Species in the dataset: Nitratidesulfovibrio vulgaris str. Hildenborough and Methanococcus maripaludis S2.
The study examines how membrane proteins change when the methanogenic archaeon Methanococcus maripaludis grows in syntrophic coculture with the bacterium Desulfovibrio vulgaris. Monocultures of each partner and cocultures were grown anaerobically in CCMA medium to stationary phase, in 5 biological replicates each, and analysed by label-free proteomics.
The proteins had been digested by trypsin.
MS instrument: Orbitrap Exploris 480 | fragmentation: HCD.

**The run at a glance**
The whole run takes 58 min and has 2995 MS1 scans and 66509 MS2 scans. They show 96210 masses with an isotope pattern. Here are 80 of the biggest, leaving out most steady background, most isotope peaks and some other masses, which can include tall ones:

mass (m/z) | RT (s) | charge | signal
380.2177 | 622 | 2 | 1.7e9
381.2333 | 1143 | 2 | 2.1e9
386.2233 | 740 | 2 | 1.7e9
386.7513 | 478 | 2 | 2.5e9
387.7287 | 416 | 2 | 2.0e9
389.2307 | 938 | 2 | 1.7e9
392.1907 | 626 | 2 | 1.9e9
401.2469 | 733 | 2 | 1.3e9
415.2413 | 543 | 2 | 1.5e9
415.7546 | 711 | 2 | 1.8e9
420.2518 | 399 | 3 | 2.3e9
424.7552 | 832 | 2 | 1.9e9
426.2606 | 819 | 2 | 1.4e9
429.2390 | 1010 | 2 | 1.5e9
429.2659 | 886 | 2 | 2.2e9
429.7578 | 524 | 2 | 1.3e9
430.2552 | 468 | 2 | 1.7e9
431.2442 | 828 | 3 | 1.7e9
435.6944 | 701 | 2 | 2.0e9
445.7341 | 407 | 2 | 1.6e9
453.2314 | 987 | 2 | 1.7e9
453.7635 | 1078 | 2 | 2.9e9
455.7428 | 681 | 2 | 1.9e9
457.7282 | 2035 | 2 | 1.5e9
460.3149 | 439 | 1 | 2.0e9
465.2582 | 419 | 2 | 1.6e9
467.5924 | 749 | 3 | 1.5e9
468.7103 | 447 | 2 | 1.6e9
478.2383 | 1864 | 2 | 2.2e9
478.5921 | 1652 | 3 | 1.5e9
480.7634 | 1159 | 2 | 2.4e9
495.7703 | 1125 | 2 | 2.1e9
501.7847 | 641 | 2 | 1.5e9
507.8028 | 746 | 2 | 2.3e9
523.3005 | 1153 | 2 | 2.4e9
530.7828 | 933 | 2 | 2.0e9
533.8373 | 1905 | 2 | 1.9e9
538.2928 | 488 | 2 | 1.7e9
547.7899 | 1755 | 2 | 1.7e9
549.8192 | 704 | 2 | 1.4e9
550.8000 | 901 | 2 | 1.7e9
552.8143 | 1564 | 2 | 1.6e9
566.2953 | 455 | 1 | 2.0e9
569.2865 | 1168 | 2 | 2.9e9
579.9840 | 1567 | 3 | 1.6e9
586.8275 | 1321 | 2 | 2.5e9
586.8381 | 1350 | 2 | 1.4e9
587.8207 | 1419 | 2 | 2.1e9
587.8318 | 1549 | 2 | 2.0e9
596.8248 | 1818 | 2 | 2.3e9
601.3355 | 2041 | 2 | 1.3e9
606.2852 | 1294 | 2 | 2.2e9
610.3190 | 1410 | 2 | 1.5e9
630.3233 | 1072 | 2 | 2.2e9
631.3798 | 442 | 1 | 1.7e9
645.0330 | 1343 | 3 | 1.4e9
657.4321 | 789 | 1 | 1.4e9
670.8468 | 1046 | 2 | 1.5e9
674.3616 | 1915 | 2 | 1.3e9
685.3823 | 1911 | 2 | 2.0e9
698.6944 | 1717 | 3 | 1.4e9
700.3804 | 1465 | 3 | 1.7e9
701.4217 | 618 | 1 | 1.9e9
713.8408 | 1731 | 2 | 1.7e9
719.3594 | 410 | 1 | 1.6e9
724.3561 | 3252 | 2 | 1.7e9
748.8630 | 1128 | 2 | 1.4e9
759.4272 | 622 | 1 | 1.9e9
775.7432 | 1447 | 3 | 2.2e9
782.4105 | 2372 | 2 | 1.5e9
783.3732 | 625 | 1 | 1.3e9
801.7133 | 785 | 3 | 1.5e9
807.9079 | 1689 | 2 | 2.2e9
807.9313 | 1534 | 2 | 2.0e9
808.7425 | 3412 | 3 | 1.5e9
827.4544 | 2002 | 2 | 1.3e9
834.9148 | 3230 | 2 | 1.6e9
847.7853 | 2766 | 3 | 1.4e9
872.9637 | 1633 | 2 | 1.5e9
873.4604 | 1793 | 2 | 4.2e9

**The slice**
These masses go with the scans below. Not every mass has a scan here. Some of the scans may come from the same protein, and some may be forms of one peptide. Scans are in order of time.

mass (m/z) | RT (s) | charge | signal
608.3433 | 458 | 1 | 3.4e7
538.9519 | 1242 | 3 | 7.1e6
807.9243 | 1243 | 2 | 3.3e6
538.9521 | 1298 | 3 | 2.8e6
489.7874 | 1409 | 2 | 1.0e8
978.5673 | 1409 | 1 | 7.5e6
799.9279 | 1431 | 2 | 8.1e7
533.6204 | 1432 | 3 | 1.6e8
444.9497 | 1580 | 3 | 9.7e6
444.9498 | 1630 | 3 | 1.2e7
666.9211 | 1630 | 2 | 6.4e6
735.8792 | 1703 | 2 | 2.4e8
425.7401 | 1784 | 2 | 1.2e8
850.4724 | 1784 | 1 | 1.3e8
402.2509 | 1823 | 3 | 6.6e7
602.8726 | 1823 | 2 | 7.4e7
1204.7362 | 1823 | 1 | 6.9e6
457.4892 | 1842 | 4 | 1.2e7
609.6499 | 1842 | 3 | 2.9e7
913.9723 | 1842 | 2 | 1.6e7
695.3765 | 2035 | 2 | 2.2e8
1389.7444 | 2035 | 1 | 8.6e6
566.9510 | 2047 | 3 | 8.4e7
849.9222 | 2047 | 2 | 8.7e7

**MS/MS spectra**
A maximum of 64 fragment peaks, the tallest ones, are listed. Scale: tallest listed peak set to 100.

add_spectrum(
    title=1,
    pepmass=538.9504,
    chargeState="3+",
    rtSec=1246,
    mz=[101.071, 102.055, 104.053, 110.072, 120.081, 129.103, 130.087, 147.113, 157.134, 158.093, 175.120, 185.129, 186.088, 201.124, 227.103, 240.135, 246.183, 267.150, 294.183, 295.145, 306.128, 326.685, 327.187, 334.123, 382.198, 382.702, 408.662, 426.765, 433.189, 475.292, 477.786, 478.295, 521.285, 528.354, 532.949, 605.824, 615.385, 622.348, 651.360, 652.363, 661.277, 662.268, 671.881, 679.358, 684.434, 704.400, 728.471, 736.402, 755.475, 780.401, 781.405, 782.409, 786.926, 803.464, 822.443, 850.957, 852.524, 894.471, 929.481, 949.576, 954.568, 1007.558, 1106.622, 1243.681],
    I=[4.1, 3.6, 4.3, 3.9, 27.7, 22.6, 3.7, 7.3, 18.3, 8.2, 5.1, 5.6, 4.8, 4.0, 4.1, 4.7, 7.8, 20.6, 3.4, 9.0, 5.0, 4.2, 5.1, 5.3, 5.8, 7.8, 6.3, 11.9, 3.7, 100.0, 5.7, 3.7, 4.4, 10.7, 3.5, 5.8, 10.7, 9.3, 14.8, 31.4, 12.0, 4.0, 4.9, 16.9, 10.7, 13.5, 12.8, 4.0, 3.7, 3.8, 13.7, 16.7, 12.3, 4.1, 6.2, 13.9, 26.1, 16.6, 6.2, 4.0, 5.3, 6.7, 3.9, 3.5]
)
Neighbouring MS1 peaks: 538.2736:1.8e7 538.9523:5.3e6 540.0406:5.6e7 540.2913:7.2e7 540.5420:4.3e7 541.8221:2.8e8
Interpreted peaks: 102.06 -> imm. E; 104.05 -> imm. M; 129.10 -> y1-H2O; 130.09 -> y1-NH3; 147.11 -> y1; 306.13 -> a2; 334.12 -> b2; 433.19 -> b3; 477.79 -> y9++; 528.35 -> y5; 532.95 -> parent-H2O+++; 615.39 -> y6; 661.28 -> b5; 728.47 -> y7; 954.57 -> y9
Proposed peptide: M(ox)WVNNPELSPVGKK
Chance of being right: 0.90
Protein: Periplasmic [NiFe] hydrogenase large subunit (hysA, Q72AS3, Nitratidesulfovibrio vulgaris)

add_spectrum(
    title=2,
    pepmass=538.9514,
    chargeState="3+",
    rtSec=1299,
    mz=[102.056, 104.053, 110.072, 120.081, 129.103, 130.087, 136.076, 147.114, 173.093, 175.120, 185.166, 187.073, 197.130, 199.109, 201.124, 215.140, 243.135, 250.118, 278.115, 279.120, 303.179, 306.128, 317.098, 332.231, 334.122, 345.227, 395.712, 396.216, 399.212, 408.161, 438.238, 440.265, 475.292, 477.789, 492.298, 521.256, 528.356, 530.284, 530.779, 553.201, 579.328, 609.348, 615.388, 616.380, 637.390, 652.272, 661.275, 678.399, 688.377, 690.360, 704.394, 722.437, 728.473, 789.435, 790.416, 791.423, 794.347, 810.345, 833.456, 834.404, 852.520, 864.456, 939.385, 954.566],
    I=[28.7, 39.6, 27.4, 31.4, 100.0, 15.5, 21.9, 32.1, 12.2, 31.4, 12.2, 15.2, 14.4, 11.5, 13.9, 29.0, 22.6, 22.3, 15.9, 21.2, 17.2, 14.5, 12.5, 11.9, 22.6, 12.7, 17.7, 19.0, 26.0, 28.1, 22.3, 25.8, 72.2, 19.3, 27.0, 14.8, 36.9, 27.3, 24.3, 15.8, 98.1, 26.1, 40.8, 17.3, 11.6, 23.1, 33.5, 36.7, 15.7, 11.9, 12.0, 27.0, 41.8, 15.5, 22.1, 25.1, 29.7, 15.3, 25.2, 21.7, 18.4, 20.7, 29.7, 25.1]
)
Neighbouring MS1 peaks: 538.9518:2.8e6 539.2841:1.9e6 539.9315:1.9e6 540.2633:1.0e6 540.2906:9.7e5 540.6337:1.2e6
Same precursor as scan 1. Recurring here: scan 1's b2, b5, y1, y5, y6, y7, y9 and y9++.
Interpreted peaks: 102.06 -> imm. E; 104.05 -> imm. M; 129.10 -> y1-H2O; 130.09 -> y1-NH3; 147.11 -> y1; 306.13 -> a2; 332.23 -> y3; 334.12 -> b2; 477.79 -> y9++; 528.36 -> y5; 615.39 -> y6; 661.28 -> b5; 728.47 -> y7; 954.57 -> y9
Proposed peptide: M(ox)WVNNPELSPVGKK
Chance of being right: 0.99
Protein: Periplasmic [NiFe] hydrogenase large subunit (hysA, Q72AS3, Nitratidesulfovibrio vulgaris)
Likely co-fragmented peptide: GGHEGDVTGEVSFVAR/3 at m/z 539.60, with 175.12 -> y1; 345.23 -> y3; 492.30 -> y4; 553.20 -> b6; 579.33 -> y5; 652.27 -> b7; 678.40 -> y6; 810.35 -> b9; 939.39 -> b10

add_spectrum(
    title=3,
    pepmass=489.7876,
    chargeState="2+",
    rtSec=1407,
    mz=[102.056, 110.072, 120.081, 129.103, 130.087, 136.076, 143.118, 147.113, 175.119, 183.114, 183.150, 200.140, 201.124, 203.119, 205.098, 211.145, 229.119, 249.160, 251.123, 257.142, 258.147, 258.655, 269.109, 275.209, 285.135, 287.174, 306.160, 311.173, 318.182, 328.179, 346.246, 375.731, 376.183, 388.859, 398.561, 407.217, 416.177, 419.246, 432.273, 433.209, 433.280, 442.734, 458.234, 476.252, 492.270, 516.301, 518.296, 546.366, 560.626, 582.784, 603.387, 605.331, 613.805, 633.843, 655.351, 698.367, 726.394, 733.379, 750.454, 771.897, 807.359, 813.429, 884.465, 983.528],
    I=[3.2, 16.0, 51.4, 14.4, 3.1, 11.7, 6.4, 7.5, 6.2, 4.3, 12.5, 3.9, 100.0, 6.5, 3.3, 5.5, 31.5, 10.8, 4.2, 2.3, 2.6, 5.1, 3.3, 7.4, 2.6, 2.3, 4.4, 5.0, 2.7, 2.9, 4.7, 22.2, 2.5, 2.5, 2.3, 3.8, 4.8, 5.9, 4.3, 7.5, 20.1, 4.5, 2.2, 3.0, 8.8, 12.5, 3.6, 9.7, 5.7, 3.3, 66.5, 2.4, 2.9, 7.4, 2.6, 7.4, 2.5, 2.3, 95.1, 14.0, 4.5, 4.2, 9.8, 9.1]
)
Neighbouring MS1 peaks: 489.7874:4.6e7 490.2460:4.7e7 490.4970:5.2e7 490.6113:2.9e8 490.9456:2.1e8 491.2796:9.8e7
Interpreted peaks: 120.08 -> imm. F; 129.10 -> y1-H2O; 130.09 -> y1-NH3; 147.11 -> y1; 200.14 -> AK internal; 201.12 -> a2; 205.10 -> FG internal; 229.12 -> b2; 258.15 -> GIS internal; 275.21 -> y2; 287.17 -> SAK internal; 318.18 -> LFG internal; 346.25 -> y3; 375.73 -> y7++; 432.27 -> y8++; 433.21 -> b4; 433.28 -> y4; 546.37 -> y5; 603.39 -> y6; 750.45 -> y7
Proposed peptide: DLFGISAKK
Chance of being right: 0.99
Protein: Periplasmic [NiFe] hydrogenase large subunit (hysA, Q72AS3, Nitratidesulfovibrio vulgaris)
Likely co-fragmented peptide: YIPIVASAHETIR/3 at m/z 490.61, with 175.12 -> y1; 518.30 -> y4; 655.35 -> y5; 726.39 -> y6; 813.43 -> y7; 884.47 -> y8; 983.53 -> y9

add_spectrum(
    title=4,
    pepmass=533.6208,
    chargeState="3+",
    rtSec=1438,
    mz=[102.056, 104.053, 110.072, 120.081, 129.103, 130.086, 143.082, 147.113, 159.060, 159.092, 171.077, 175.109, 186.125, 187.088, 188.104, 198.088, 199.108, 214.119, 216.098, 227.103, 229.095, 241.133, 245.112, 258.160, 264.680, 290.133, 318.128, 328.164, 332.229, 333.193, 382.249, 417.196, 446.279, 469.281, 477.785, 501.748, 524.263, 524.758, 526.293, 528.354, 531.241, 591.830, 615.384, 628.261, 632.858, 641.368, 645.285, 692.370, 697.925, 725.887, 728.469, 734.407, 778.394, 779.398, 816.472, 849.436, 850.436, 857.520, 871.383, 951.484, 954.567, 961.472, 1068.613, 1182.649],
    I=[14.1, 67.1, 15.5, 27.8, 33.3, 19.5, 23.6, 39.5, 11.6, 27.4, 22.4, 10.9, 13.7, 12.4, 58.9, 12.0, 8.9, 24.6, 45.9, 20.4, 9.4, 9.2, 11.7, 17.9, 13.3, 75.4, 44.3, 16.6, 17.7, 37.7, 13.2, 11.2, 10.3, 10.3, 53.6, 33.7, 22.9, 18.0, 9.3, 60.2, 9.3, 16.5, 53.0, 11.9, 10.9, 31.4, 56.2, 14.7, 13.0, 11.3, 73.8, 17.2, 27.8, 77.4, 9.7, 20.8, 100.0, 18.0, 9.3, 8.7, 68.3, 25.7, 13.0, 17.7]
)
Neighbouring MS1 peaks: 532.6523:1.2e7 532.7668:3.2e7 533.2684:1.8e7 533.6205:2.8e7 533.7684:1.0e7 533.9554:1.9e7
Compared with scan 1, the neutral mass is about 15.99 Da lighter. Recurring here: scan 1's y1, y5, y6, y7, y9 and y9++. Shifted by that mass: scan 1's b2 to 318.13, b3 to 417.20, b5 to 645.29.
Interpreted peaks: 102.06 -> imm. E; 104.05 -> imm. M; 129.10 -> y1-H2O; 130.09 -> y1-NH3; 147.11 -> y1; 159.09 -> imm. W; 186.13 -> GK internal; 199.11 -> PE-CO internal; 214.12 -> VN internal; 227.10 -> PE internal; 229.10 -> NN internal; 264.68 -> y5++; 290.13 -> a2; 318.13 -> b2; 328.16 -> VNN internal; 332.23 -> y3; 382.25 -> PVGK internal; 417.20 -> b3; 477.79 -> y9++; 526.29 -> y10-NH3++; 528.35 -> y5; 531.24 -> b4; 591.83 -> y11++; 615.38 -> y6; 628.26 -> b5-NH3; 632.86 -> y12-NH3++; 641.37 -> y12++; 645.29 -> b5; 725.89 -> y13-NH3++; 728.47 -> y7; 734.41 -> y13++; 857.52 -> y8; 871.38 -> b7; 954.57 -> y9; 1068.61 -> y10; 1182.65 -> y11
Proposed peptide: MWVNNPELSPVGKK
Chance of being right: 0.99
Protein: Periplasmic [NiFe] hydrogenase large subunit (hysA, Q72AS3, Nitratidesulfovibrio vulgaris)

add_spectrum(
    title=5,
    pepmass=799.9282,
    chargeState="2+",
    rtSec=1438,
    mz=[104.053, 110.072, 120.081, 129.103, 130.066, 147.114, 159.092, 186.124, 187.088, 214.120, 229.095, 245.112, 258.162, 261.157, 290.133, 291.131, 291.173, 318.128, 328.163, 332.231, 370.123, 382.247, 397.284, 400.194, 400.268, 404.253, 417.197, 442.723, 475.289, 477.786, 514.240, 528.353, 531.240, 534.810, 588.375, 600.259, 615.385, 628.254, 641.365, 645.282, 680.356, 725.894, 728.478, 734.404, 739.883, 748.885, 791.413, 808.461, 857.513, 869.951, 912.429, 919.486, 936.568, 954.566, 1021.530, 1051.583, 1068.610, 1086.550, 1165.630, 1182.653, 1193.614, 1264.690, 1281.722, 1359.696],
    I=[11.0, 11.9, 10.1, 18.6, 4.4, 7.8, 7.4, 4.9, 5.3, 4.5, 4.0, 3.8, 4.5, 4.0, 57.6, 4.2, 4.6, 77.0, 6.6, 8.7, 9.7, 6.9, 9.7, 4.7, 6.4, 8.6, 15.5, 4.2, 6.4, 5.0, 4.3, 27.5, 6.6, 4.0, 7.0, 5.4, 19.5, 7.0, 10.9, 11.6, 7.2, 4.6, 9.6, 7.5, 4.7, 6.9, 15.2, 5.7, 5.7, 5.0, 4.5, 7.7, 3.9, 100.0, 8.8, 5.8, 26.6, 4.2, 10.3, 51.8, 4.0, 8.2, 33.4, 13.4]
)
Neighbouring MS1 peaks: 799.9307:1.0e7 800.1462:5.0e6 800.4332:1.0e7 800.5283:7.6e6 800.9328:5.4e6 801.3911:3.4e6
The same neutral mass as scan 4, at another charge and at about the same time. Shared peaks include that scan's y6, y8, y9, y9++, y10, y11, y12++ and y13++.
Interpreted peaks: 104.05 -> imm. M; 129.10 -> y1-H2O; 147.11 -> y1; 159.09 -> imm. W; 186.12 -> GK internal; 214.12 -> VN internal; 229.10 -> NN internal; 290.13 -> a2; 318.13 -> b2; 328.16 -> VNN internal; 332.23 -> y3; 382.25 -> PVGK internal; 417.20 -> b3; 477.79 -> y9++; 514.24 -> WVNN internal; 528.35 -> y5; 531.24 -> b4; 534.81 -> y10++; 615.39 -> y6; 628.25 -> b5-NH3; 641.37 -> y12++; 645.28 -> b5; 725.89 -> y13-NH3++; 734.40 -> y13++; 791.41 -> parent-NH3++; 857.51 -> y8; 954.57 -> y9; 1051.58 -> y10-NH3; 1068.61 -> y10; 1165.63 -> y11-NH3; 1182.65 -> y11; 1264.69 -> y12-NH3; 1281.72 -> y12
Proposed peptide: MWVNNPELSPVGKK
Chance of being right: 0.99
Protein: Periplasmic [NiFe] hydrogenase large subunit (hysA, Q72AS3, Nitratidesulfovibrio vulgaris)

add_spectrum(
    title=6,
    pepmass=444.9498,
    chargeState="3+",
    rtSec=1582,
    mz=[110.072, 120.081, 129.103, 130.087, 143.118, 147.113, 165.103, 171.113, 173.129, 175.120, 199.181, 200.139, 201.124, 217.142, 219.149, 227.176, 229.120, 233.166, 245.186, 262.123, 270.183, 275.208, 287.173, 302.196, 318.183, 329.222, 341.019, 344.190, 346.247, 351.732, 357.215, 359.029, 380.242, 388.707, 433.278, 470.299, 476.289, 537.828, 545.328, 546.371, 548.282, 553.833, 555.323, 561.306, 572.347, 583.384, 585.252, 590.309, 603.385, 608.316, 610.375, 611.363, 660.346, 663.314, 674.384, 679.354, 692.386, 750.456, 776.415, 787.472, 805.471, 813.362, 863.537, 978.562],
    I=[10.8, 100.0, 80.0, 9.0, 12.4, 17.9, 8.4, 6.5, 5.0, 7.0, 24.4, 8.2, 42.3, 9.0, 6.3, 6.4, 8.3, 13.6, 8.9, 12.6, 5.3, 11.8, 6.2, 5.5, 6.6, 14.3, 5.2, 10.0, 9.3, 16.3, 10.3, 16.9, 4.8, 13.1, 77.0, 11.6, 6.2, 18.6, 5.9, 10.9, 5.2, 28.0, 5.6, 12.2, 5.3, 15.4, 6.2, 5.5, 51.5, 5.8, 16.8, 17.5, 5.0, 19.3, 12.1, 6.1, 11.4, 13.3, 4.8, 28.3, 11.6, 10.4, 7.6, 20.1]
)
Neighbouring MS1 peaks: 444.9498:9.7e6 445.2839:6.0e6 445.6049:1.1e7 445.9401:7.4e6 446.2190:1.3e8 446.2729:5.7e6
Relative to scan 3, this peptide measures about 354.27 Da heavier. The peaks in common include scan 3's y1, y2, y3, y4, y6 and y7. Shifted by that mass: scan 3's b2 to 583.38 (b5 here), b4 to 787.47 (b7 here).
Interpreted peaks: 120.08 -> imm. F; 129.10 -> y1-H2O; 130.09 -> y1-NH3; 143.12 -> GI-CO internal; 147.11 -> y1; 171.11 -> GI internal; 173.13 -> IS-CO internal; 199.18 -> a2; 200.14 -> AK internal; 201.12 -> IS internal; 217.14 -> y4++; 227.18 -> b2; 229.12 -> DL internal; 275.21 -> y2; 287.17 -> SAK internal; 302.20 -> y6++; 318.18 -> LFG internal; 329.22 -> y3-NH3; 346.25 -> y3; 357.22 -> b6-NH3++; 433.28 -> y4; 470.30 -> b4; 553.83 -> y10++; 583.38 -> b5; 603.39 -> y6; 610.38 -> y11++; 750.46 -> y7; 787.47 -> b7; 863.54 -> y8; 978.56 -> y9
Proposed peptide: LLKDLFGISAKK
Chance of being right: 0.99
Protein: Periplasmic [NiFe] hydrogenase large subunit (hysA, Q72AS3, Nitratidesulfovibrio vulgaris)

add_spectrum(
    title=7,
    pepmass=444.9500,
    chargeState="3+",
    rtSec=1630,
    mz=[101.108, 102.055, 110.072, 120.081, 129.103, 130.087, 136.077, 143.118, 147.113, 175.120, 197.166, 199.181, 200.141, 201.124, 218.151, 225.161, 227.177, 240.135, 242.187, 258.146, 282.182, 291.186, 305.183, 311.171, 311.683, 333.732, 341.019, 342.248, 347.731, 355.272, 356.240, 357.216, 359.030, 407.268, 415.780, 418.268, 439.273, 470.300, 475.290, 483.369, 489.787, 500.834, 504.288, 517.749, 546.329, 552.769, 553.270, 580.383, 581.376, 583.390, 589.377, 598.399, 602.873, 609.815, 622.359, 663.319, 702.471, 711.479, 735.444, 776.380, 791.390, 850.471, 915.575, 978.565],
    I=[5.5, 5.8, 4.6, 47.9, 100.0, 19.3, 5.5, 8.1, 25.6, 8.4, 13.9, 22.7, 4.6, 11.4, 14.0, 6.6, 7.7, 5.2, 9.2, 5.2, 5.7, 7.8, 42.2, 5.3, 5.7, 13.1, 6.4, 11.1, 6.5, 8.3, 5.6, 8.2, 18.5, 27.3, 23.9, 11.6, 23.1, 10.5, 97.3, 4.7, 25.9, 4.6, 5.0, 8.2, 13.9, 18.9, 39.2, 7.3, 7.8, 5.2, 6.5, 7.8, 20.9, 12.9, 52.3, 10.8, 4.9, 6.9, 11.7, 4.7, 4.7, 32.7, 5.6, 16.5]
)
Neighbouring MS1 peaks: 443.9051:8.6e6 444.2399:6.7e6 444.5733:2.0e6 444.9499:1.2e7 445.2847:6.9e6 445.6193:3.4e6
Interpreted peaks: 101.11 -> a1; 120.08 -> imm. F; 129.10 -> y1-H2O; 130.09 -> y1-NH3; 147.11 -> y1; 199.18 -> LL-CO internal; 200.14 -> y2-H2O; 201.12 -> y2-NH3; 218.15 -> y2; 225.16 -> b2-NH3; 227.18 -> LL internal; 240.14 -> GIS-H2O internal; 242.19 -> b2; 258.15 -> GIS internal; 291.19 -> b5-NH3++; 305.18 -> y3; 311.68 -> y6++; 347.73 -> b6-NH3++; 355.27 -> b3; 356.24 -> b6++; 357.22 -> LKD internal; 418.27 -> y4; 439.27 -> parent-NH3+++; 470.30 -> LLKD internal; 475.29 -> y5; 483.37 -> b4; 489.79 -> y9++; 504.29 -> KDLF internal; 546.33 -> y10++; 580.38 -> b5-H2O; 598.40 -> b5; 602.87 -> y11++; 622.36 -> y6; 711.48 -> b6; 735.44 -> y7; 850.47 -> y8; 915.58 -> b8; 978.57 -> y9
Proposed peptide: KLLKDLFGISAK
Chance of being right: 0.99
Protein: Periplasmic [NiFe] hydrogenase large subunit (hysA, Q72AS3, Nitratidesulfovibrio vulgaris)

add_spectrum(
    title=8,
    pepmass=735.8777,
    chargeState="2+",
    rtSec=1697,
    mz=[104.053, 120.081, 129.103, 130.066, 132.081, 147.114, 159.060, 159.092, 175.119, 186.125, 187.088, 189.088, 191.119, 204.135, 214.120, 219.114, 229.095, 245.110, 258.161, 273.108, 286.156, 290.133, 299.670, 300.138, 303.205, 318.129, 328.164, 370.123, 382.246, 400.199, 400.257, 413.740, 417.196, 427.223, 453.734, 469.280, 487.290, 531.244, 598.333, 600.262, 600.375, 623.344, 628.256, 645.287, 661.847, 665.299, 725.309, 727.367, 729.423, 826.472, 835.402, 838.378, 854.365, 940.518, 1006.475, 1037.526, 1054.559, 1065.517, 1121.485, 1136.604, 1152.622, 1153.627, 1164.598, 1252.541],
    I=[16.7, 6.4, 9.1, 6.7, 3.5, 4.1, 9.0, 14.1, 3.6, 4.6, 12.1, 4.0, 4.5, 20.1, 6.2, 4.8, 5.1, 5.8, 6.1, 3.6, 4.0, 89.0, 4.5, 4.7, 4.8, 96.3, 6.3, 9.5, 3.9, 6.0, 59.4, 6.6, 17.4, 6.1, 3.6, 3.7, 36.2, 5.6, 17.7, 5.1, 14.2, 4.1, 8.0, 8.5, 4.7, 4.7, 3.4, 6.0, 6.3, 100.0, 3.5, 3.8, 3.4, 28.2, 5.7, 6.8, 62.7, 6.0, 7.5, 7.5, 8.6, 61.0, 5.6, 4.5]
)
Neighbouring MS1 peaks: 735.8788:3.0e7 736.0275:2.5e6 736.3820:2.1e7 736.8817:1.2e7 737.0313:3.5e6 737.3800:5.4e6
Against scan 4, this peptide measures about 128.10 Da lighter. Recurring here: scan 4's b2, b3, b4, b5 and y1. Shifted by that mass: scan 4's y3 to 204.14 (y2 here), y5 to 400.26 (y4 here), y6 to 487.29 (y5 here), y7 to 600.38 (y6 here), y8 to 729.42 (y7 here).
Interpreted peaks: 104.05 -> imm. M; 129.10 -> y1-H2O; 147.11 -> y1; 159.09 -> imm. W; 186.13 -> y2-H2O; 204.14 -> y2; 214.12 -> VN internal; 229.10 -> NN internal; 258.16 -> WV-CO internal; 286.16 -> WV internal; 290.13 -> a2; 303.21 -> y3; 318.13 -> b2; 328.16 -> VNN internal; 382.25 -> y4-H2O; 400.20 -> WVN internal; 400.26 -> y4; 413.74 -> y8++; 417.20 -> b3; 427.22 -> PELS internal; 469.28 -> y5-H2O; 487.29 -> y5; 531.24 -> b4; 600.38 -> y6; 623.34 -> PELSPV internal; 628.26 -> b5-NH3; 645.29 -> b5; 661.85 -> y12-NH3++; 725.31 -> b6-NH3; 727.37 -> parent-NH3++; 729.42 -> y7; 826.47 -> y8; 940.52 -> y9; 1037.53 -> y10-NH3; 1054.56 -> y10; 1136.60 -> y11-NH3; 1153.63 -> y11
Proposed peptide: MWVNNPELSPVGK
Chance of being right: 0.99
Protein: Periplasmic [NiFe] hydrogenase large subunit (hysA, Q72AS3, Nitratidesulfovibrio vulgaris)

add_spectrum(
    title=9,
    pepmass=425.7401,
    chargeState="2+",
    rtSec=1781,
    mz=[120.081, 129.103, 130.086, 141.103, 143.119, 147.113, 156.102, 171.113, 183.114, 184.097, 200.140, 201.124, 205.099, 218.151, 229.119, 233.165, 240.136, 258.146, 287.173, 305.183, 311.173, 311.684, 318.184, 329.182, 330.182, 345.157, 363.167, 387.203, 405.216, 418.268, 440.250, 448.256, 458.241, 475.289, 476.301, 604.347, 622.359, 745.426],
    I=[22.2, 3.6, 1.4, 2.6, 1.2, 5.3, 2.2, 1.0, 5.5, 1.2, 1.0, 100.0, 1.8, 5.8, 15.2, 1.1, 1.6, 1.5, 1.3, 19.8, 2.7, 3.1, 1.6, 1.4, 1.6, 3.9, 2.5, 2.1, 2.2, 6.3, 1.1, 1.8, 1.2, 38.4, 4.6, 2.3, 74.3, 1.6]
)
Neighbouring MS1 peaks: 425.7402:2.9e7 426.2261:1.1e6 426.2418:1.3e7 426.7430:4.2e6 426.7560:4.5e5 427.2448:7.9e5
Against scan 3, this peptide measures about 128.10 Da lighter. The peaks in common include scan 3's b2 and y1. Moved by the same mass: that scan's y3 to 218.15 (y2 here), y4 to 305.18 (y3 here), y5 to 418.27 (y4 here), y6 to 475.29 (y5 here), y7 to 622.36 (y6 here).
Interpreted peaks: 120.08 -> imm. F; 129.10 -> y1-H2O; 130.09 -> y1-NH3; 143.12 -> GI-CO internal; 147.11 -> y1; 171.11 -> GI internal; 200.14 -> y2-H2O; 201.12 -> a2; 205.10 -> FG internal; 218.15 -> y2; 229.12 -> b2; 240.14 -> GIS-H2O internal; 258.15 -> GIS internal; 287.17 -> y3-H2O; 305.18 -> y3; 311.68 -> y6++; 318.18 -> LFG internal; 329.18 -> GISA internal; 405.22 -> FGIS internal; 418.27 -> y4; 475.29 -> y5; 604.35 -> y6-H2O; 622.36 -> y6
Proposed peptide: DLFGISAK
Chance of being right: 0.99
Protein: Periplasmic [NiFe] hydrogenase large subunit (hysA, Q72AS3, Nitratidesulfovibrio vulgaris)

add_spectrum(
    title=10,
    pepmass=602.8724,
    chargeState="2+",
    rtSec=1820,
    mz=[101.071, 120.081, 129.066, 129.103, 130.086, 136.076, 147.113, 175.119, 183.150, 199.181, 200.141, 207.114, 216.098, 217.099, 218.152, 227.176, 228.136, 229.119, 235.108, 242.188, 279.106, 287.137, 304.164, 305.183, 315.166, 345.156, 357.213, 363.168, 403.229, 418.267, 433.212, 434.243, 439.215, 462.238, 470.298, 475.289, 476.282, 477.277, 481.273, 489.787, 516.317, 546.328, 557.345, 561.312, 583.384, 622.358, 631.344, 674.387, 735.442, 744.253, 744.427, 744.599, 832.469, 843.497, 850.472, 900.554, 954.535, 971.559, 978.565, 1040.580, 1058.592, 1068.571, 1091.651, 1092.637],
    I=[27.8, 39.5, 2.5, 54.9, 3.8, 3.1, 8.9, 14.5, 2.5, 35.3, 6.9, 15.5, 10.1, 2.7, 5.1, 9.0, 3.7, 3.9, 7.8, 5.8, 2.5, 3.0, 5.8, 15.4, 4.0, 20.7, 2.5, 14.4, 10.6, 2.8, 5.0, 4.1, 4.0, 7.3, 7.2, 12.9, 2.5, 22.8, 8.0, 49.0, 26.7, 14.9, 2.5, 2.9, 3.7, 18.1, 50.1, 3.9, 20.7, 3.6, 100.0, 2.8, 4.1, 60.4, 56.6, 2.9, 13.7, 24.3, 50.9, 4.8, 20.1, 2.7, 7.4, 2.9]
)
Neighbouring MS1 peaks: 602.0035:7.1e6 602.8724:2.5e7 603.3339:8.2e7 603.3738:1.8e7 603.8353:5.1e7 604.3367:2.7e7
Compared with scan 6, the neutral mass is about 128.10 Da lighter. Recurring here: scan 6's b2, b4, b5 and y1. Moved by the same mass: that scan's y3 to 218.15 (y2 here), y4 to 305.18 (y3 here), y6 to 475.29 (y5 here), y7 to 622.36 (y6 here), y8 to 735.44 (y7 here).
Interpreted peaks: 120.08 -> imm. F; 129.10 -> y1-H2O; 130.09 -> y1-NH3; 147.11 -> y1; 199.18 -> a2; 200.14 -> y2-H2O; 218.15 -> y2; 227.18 -> b2; 305.18 -> y3; 357.21 -> b6-NH3++; 418.27 -> y4; 433.21 -> DLFG internal; 470.30 -> b4; 475.29 -> y5; 481.27 -> y9-NH3++; 489.79 -> y9++; 546.33 -> y10++; 583.38 -> b5; 622.36 -> y6; 735.44 -> y7; 850.47 -> y8; 900.55 -> b8; 978.57 -> y9; 1091.65 -> y10
Proposed peptide: LLKDLFGISAK
Chance of being right: 0.99
Protein: Periplasmic [NiFe] hydrogenase large subunit (hysA, Q72AS3, Nitratidesulfovibrio vulgaris)
Likely co-fragmented peptide: FSQVLDIVER/2 at m/z 603.33, with 175.12 -> y1; 235.11 -> b2; 304.16 -> y2; 363.17 -> b3; 403.23 -> y3; 462.24 -> b4; 516.32 -> y4; 631.34 -> y5; 744.43 -> y6; 843.50 -> y7; 971.56 -> y8; 1058.59 -> y9

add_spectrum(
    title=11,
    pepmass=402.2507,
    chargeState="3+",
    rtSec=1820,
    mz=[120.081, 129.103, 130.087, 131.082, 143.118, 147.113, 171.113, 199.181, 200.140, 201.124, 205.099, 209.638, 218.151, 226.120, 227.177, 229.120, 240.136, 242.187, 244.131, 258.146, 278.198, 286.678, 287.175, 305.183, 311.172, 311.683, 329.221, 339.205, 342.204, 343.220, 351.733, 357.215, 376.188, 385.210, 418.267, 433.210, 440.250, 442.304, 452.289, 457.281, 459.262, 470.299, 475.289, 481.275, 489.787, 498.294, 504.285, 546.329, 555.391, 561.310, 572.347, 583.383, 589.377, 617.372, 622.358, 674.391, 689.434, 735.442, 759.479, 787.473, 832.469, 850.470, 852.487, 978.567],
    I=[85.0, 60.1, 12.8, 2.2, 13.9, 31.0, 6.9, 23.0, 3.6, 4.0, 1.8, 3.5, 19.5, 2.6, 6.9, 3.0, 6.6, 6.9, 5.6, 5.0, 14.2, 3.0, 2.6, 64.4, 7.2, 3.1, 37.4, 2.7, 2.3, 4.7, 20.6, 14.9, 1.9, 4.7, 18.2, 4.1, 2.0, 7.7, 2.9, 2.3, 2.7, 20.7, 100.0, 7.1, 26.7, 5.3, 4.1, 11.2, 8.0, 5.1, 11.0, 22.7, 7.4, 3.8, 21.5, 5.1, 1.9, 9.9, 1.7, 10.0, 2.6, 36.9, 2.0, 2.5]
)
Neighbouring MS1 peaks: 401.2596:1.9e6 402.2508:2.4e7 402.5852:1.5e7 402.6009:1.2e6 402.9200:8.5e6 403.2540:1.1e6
The same neutral mass as scan 10, at another charge and at about the same time. Recurring here: that scan's y4, y5, y6, y7, y8, y9, y9++ and y10++.
Interpreted peaks: 120.08 -> imm. F; 129.10 -> y1-H2O; 130.09 -> y1-NH3; 143.12 -> GI-CO internal; 147.11 -> y1; 171.11 -> GI internal; 199.18 -> a2; 200.14 -> y2-H2O; 201.12 -> y2-NH3; 205.10 -> FG internal; 209.64 -> y4++; 218.15 -> y2; 227.18 -> b2; 229.12 -> DL internal; 240.14 -> GIS-H2O internal; 242.19 -> LK internal; 244.13 -> KD internal; 258.15 -> GIS internal; 287.18 -> y3-H2O; 305.18 -> y3; 311.68 -> y6++; 357.22 -> b6-NH3++; 376.19 -> DLF internal; 418.27 -> y4; 433.21 -> DLFG internal; 442.30 -> a4; 452.29 -> b4-H2O; 457.28 -> y5-H2O; 470.30 -> b4; 475.29 -> y5; 481.28 -> y9-NH3++; 489.79 -> y9++; 504.29 -> KDLF internal; 546.33 -> y10++; 555.39 -> a5; 583.38 -> b5; 622.36 -> y6; 735.44 -> y7; 759.48 -> a7; 787.47 -> b7; 850.47 -> y8; 978.57 -> y9
Proposed peptide: LLKDLFGISAK
Chance of being right: 0.99
Protein: Periplasmic [NiFe] hydrogenase large subunit (hysA, Q72AS3, Nitratidesulfovibrio vulgaris)

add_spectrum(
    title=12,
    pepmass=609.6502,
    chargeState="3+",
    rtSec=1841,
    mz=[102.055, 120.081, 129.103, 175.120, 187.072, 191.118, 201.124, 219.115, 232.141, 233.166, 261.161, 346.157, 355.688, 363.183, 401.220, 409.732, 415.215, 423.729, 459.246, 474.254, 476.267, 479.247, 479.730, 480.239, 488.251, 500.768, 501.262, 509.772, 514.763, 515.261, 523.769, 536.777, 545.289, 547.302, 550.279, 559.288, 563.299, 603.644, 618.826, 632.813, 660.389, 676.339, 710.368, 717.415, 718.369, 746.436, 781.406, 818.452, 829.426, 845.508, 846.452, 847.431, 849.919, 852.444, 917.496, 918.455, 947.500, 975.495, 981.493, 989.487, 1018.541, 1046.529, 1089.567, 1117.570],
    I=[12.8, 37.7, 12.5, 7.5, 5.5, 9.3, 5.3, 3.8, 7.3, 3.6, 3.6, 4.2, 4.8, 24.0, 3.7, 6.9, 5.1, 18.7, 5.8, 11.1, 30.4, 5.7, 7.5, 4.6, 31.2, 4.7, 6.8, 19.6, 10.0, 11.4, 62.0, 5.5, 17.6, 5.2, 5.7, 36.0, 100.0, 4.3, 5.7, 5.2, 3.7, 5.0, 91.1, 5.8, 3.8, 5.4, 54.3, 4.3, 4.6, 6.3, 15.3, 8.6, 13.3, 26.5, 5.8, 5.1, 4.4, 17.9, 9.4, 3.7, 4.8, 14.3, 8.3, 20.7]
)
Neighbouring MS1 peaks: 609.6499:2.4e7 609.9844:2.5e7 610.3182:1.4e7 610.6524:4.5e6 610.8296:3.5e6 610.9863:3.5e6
Interpreted peaks: 102.06 -> imm. E; 120.08 -> imm. F; 175.12 -> y1; 187.07 -> GE internal; 191.12 -> AF-CO internal; 201.12 -> SL internal; 219.12 -> AF internal; 232.14 -> y2; 346.16 -> y3-NH3; 355.69 -> y6++; 363.18 -> y3; 415.22 -> b7-NH3++; 423.73 -> b7++; 476.27 -> y4; 479.25 -> b8-H2O++; 488.25 -> b8++; 514.76 -> b9-H2O++; 515.26 -> b9-NH3++; 523.77 -> b9++; 545.29 -> y5-H2O; 547.30 -> b4; 550.28 -> b10-H2O++; 559.29 -> b10++; 563.30 -> y5; 603.64 -> parent-H2O+++; 660.39 -> b5; 676.34 -> b12++; 710.37 -> y6; 781.41 -> y7; 818.45 -> a7; 829.43 -> b7-NH3; 846.45 -> b7; 849.92 -> y15++; 852.44 -> y8; 947.50 -> a8; 975.50 -> b8; 981.49 -> y9; 1018.54 -> a9; 1046.53 -> b9; 1089.57 -> a10; 1117.57 -> b10
Proposed peptide: KFRDLGEEAAFSLMGR
Chance of being right: 0.99
Protein: Periplasmic [NiFe] hydrogenase large subunit (hysA, Q72AS3, Nitratidesulfovibrio vulgaris)

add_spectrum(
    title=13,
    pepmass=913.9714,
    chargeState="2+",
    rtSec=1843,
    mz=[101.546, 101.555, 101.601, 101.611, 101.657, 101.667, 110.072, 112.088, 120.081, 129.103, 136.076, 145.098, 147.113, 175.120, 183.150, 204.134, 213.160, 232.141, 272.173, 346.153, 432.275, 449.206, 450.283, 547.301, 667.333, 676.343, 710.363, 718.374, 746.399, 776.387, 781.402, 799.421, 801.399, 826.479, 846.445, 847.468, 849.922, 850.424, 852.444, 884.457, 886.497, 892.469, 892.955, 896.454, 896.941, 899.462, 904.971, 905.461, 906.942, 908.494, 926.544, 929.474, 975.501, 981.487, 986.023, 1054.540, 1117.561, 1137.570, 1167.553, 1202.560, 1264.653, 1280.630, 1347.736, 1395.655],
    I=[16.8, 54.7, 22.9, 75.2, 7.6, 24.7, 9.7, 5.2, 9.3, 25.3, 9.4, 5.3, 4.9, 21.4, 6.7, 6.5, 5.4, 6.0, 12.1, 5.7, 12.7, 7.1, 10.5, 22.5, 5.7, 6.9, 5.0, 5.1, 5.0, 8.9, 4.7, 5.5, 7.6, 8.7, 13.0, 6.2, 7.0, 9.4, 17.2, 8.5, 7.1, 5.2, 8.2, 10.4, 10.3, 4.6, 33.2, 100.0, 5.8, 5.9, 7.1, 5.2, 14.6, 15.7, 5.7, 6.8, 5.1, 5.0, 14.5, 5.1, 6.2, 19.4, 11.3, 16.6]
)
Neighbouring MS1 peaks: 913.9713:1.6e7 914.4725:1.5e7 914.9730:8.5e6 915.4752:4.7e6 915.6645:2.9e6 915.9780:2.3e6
Same neutral mass as scan 12, at another charge and at about the same time. Recurring here: scan 12's b12++, y1, y2, y6, y7, y8, y9 and y15++.
Interpreted peaks: 112.09 -> imm. R-NH3; 120.08 -> imm. F; 175.12 -> y1; 232.14 -> y2; 346.15 -> y3-NH3; 432.28 -> b3; 547.30 -> b4; 667.33 -> b12-H2O++; 676.34 -> b12++; 710.36 -> y6; 776.39 -> y14++; 781.40 -> y7; 846.45 -> b7; 849.92 -> y15++; 850.42 -> y15++ iso1; 852.44 -> y8; 904.97 -> parent-H2O++; 905.46 -> parent-NH3++; 975.50 -> b8; 981.49 -> y9; 1117.56 -> b10; 1167.55 -> y11; 1264.65 -> b11; 1280.63 -> y12; 1395.66 -> y13
Proposed peptide: KFRDLGEEAAFSLMGR
Chance of being right: 0.99
Protein: Periplasmic [NiFe] hydrogenase large subunit (hysA, Q72AS3, Nitratidesulfovibrio vulgaris)

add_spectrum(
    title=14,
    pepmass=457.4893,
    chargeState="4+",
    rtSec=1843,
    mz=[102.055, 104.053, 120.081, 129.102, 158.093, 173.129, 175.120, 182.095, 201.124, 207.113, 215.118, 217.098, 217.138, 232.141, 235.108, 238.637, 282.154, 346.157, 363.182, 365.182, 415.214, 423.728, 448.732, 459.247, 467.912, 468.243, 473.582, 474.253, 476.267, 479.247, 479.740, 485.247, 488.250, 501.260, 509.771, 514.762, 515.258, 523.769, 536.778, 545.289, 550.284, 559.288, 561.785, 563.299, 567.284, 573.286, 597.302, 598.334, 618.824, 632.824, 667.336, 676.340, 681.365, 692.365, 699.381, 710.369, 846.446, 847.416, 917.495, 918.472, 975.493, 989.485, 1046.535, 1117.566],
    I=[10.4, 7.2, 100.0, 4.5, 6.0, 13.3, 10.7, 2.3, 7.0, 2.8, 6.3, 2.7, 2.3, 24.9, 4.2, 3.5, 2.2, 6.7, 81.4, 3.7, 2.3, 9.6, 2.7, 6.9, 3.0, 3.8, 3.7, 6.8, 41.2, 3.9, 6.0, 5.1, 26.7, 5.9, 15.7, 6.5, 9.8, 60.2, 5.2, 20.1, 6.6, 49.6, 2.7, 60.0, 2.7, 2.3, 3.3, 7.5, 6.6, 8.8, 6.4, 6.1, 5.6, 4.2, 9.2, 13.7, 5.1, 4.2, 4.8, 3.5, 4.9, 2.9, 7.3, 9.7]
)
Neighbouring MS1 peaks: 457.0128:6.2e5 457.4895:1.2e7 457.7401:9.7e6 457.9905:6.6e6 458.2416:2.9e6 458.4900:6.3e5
The same neutral mass as scan 13, in a different charge state and at about the same time. The peaks in common include that scan's b7, b8, b10, b12++, y1, y2 and y6.
Interpreted peaks: 102.06 -> imm. E; 104.05 -> imm. M; 120.08 -> imm. F; 158.09 -> y1-NH3; 173.13 -> SL-CO internal; 175.12 -> y1; 182.10 -> y3++; 201.12 -> SL internal; 207.11 -> FS-CO internal; 215.12 -> y2-NH3; 217.10 -> FS-H2O internal; 232.14 -> y2; 235.11 -> FS internal; 238.64 -> y4++; 282.15 -> y5++; 346.16 -> y3-NH3; 363.18 -> y3; 415.21 -> b7-NH3++; 423.73 -> b7++; 476.27 -> y4; 479.25 -> b8-H2O++; 479.74 -> b8-NH3++; 488.25 -> b8++; 514.76 -> b9-H2O++; 515.26 -> b9-NH3++; 523.77 -> b9++; 545.29 -> y5-H2O; 550.28 -> b10-H2O++; 559.29 -> b10++; 563.30 -> y5; 632.82 -> b11++; 667.34 -> b12-H2O++; 676.34 -> b12++; 710.37 -> y6; 846.45 -> b7; 975.49 -> b8; 1046.54 -> b9; 1117.57 -> b10
Proposed peptide: KFRDLGEEAAFSLMGR
Chance of being right: 0.99
Protein: Periplasmic [NiFe] hydrogenase large subunit (hysA, Q72AS3, Nitratidesulfovibrio vulgaris)

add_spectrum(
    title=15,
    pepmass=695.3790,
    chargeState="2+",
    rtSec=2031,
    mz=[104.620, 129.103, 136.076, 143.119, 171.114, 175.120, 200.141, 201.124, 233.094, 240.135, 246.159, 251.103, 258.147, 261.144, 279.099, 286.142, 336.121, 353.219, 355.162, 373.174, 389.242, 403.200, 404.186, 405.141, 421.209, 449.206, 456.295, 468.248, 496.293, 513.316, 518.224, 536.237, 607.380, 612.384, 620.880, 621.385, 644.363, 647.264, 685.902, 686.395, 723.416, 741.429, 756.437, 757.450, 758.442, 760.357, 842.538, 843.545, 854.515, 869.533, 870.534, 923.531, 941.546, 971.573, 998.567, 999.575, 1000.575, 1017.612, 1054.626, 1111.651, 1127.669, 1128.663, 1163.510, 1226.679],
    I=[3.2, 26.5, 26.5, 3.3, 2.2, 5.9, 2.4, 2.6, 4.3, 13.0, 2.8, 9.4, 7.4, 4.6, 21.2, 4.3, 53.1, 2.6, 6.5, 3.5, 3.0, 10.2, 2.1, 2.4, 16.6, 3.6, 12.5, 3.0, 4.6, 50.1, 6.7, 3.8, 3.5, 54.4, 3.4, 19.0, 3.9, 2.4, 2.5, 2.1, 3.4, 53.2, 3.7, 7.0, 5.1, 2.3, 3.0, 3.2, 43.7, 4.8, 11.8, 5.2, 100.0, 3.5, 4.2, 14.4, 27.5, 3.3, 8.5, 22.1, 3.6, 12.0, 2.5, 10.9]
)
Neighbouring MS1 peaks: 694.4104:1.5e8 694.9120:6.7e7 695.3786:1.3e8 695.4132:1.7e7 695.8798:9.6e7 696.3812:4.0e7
Interpreted peaks: 136.08 -> imm. Y; 143.12 -> GL-CO internal; 171.11 -> GL internal; 175.12 -> y1; 201.12 -> LS internal; 240.14 -> GLS-H2O internal; 246.16 -> y2; 251.10 -> a2; 258.15 -> GLS internal; 279.10 -> b2; 286.14 -> DGL internal; 336.12 -> b3; 373.17 -> DGLS internal; 421.21 -> a4; 449.21 -> b4; 456.30 -> y4; 496.29 -> y5-NH3; 513.32 -> y5; 518.22 -> b5-H2O; 536.24 -> b5; 612.38 -> y6; 723.42 -> y7-H2O; 741.43 -> y7; 760.36 -> b7-H2O; 854.52 -> y8; 923.53 -> y9-H2O; 941.55 -> y9; 1054.63 -> y10; 1111.65 -> y11; 1226.68 -> y12
Proposed peptide: YDGLSLEVGPLAR
Chance of being right: 0.99
Protein: Periplasmic [NiFe] hydrogenase large subunit (hysA, Q72AS3, Nitratidesulfovibrio vulgaris)

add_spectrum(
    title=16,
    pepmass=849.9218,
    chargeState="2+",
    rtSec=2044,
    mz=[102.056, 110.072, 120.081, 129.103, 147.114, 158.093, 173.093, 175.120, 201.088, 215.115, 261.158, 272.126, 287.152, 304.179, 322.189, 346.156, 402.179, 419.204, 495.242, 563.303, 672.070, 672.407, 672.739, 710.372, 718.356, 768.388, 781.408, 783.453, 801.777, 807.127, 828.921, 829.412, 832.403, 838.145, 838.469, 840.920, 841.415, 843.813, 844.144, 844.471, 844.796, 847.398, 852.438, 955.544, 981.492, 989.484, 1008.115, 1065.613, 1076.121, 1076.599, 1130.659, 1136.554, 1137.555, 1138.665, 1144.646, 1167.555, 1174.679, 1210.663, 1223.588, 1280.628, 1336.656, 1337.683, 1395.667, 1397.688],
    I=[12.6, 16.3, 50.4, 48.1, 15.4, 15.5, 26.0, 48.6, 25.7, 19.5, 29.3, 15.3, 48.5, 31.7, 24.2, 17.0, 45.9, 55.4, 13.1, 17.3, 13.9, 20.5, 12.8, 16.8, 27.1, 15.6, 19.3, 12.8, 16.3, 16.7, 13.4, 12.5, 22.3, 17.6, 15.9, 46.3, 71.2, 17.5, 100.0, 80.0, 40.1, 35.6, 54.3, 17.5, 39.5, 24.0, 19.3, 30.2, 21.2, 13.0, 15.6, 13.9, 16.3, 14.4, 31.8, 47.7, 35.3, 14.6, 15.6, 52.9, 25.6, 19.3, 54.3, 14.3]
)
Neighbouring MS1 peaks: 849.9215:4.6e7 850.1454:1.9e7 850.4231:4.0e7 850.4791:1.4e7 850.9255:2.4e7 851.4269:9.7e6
Relative to scan 14, this peptide measures about 128.10 Da lighter. The peaks in common include scan 14's y1, y5 and y6. Shifted by that mass, divided by the ion's charge: that scan's b7 to 718.36 (b6 here), b8 to 847.40 (b7 here), b10 to 989.48 (b9 here), b10++ to 495.24 (b9++ here).
Interpreted peaks: 102.06 -> imm. E; 120.08 -> imm. F; 158.09 -> y1-NH3; 173.09 -> EA-CO internal; 175.12 -> y1; 201.09 -> EA internal; 215.12 -> y2-NH3; 272.13 -> EAA internal; 287.15 -> b2-NH3; 304.18 -> b2; 346.16 -> y3-NH3; 402.18 -> b3-NH3; 419.20 -> b3; 495.24 -> b9++; 563.30 -> y5; 710.37 -> y6; 718.36 -> b6; 781.41 -> y7; 840.92 -> parent-H2O++; 841.42 -> parent-NH3++; 847.40 -> b7; 852.44 -> y8; 981.49 -> y9; 989.48 -> b9; 1136.55 -> b10; 1137.56 -> b10 iso1; 1167.56 -> y11; 1223.59 -> b11; 1280.63 -> y12; 1336.66 -> b12; 1395.67 -> y13
Proposed peptide: FRDLGEEAAFSLMGR
Chance of being right: 0.99
Protein: Periplasmic [NiFe] hydrogenase large subunit (hysA, Q72AS3, Nitratidesulfovibrio vulgaris)

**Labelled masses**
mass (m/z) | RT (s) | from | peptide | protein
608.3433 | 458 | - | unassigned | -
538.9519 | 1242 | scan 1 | M(ox)WVNNPELSPVGKK | hysA
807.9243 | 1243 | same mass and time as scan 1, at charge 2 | M(ox)WVNNPELSPVGKK | hysA
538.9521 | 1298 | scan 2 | M(ox)WVNNPELSPVGKK | hysA
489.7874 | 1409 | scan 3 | DLFGISAKK | hysA
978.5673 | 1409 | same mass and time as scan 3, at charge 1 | DLFGISAKK | hysA
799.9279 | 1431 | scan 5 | MWVNNPELSPVGKK | hysA
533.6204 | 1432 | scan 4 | MWVNNPELSPVGKK | hysA
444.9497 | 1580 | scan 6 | LLKDLFGISAKK | hysA
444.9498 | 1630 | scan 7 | KLLKDLFGISAK | hysA
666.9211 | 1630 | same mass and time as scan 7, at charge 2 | KLLKDLFGISAK | hysA
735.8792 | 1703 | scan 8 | MWVNNPELSPVGK | hysA
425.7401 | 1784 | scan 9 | DLFGISAK | hysA
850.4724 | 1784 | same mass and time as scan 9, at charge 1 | DLFGISAK | hysA
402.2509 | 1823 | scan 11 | LLKDLFGISAK | hysA
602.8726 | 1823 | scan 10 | LLKDLFGISAK | hysA
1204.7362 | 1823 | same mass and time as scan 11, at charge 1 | LLKDLFGISAK | hysA
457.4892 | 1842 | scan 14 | KFRDLGEEAAFSLMGR | hysA
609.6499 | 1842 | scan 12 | KFRDLGEEAAFSLMGR | hysA
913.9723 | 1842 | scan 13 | KFRDLGEEAAFSLMGR | hysA
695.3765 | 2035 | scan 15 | YDGLSLEVGPLAR | hysA
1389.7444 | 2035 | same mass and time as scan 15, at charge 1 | YDGLSLEVGPLAR | hysA
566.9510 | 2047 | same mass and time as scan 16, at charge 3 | FRDLGEEAAFSLMGR | hysA
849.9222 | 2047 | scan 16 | FRDLGEEAAFSLMGR | hysA

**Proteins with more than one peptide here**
- Scans 1, 2, 3, 4, 5, 6, 7, 8, 9, 10, 11, 12, 13, 14, 15 and 16: 10 peptides of Periplasmic [NiFe] hydrogenase large subunit (hysA, Q72AS3, Nitratidesulfovibrio vulgaris). These scans cover residues 321-374 of its 510 residues.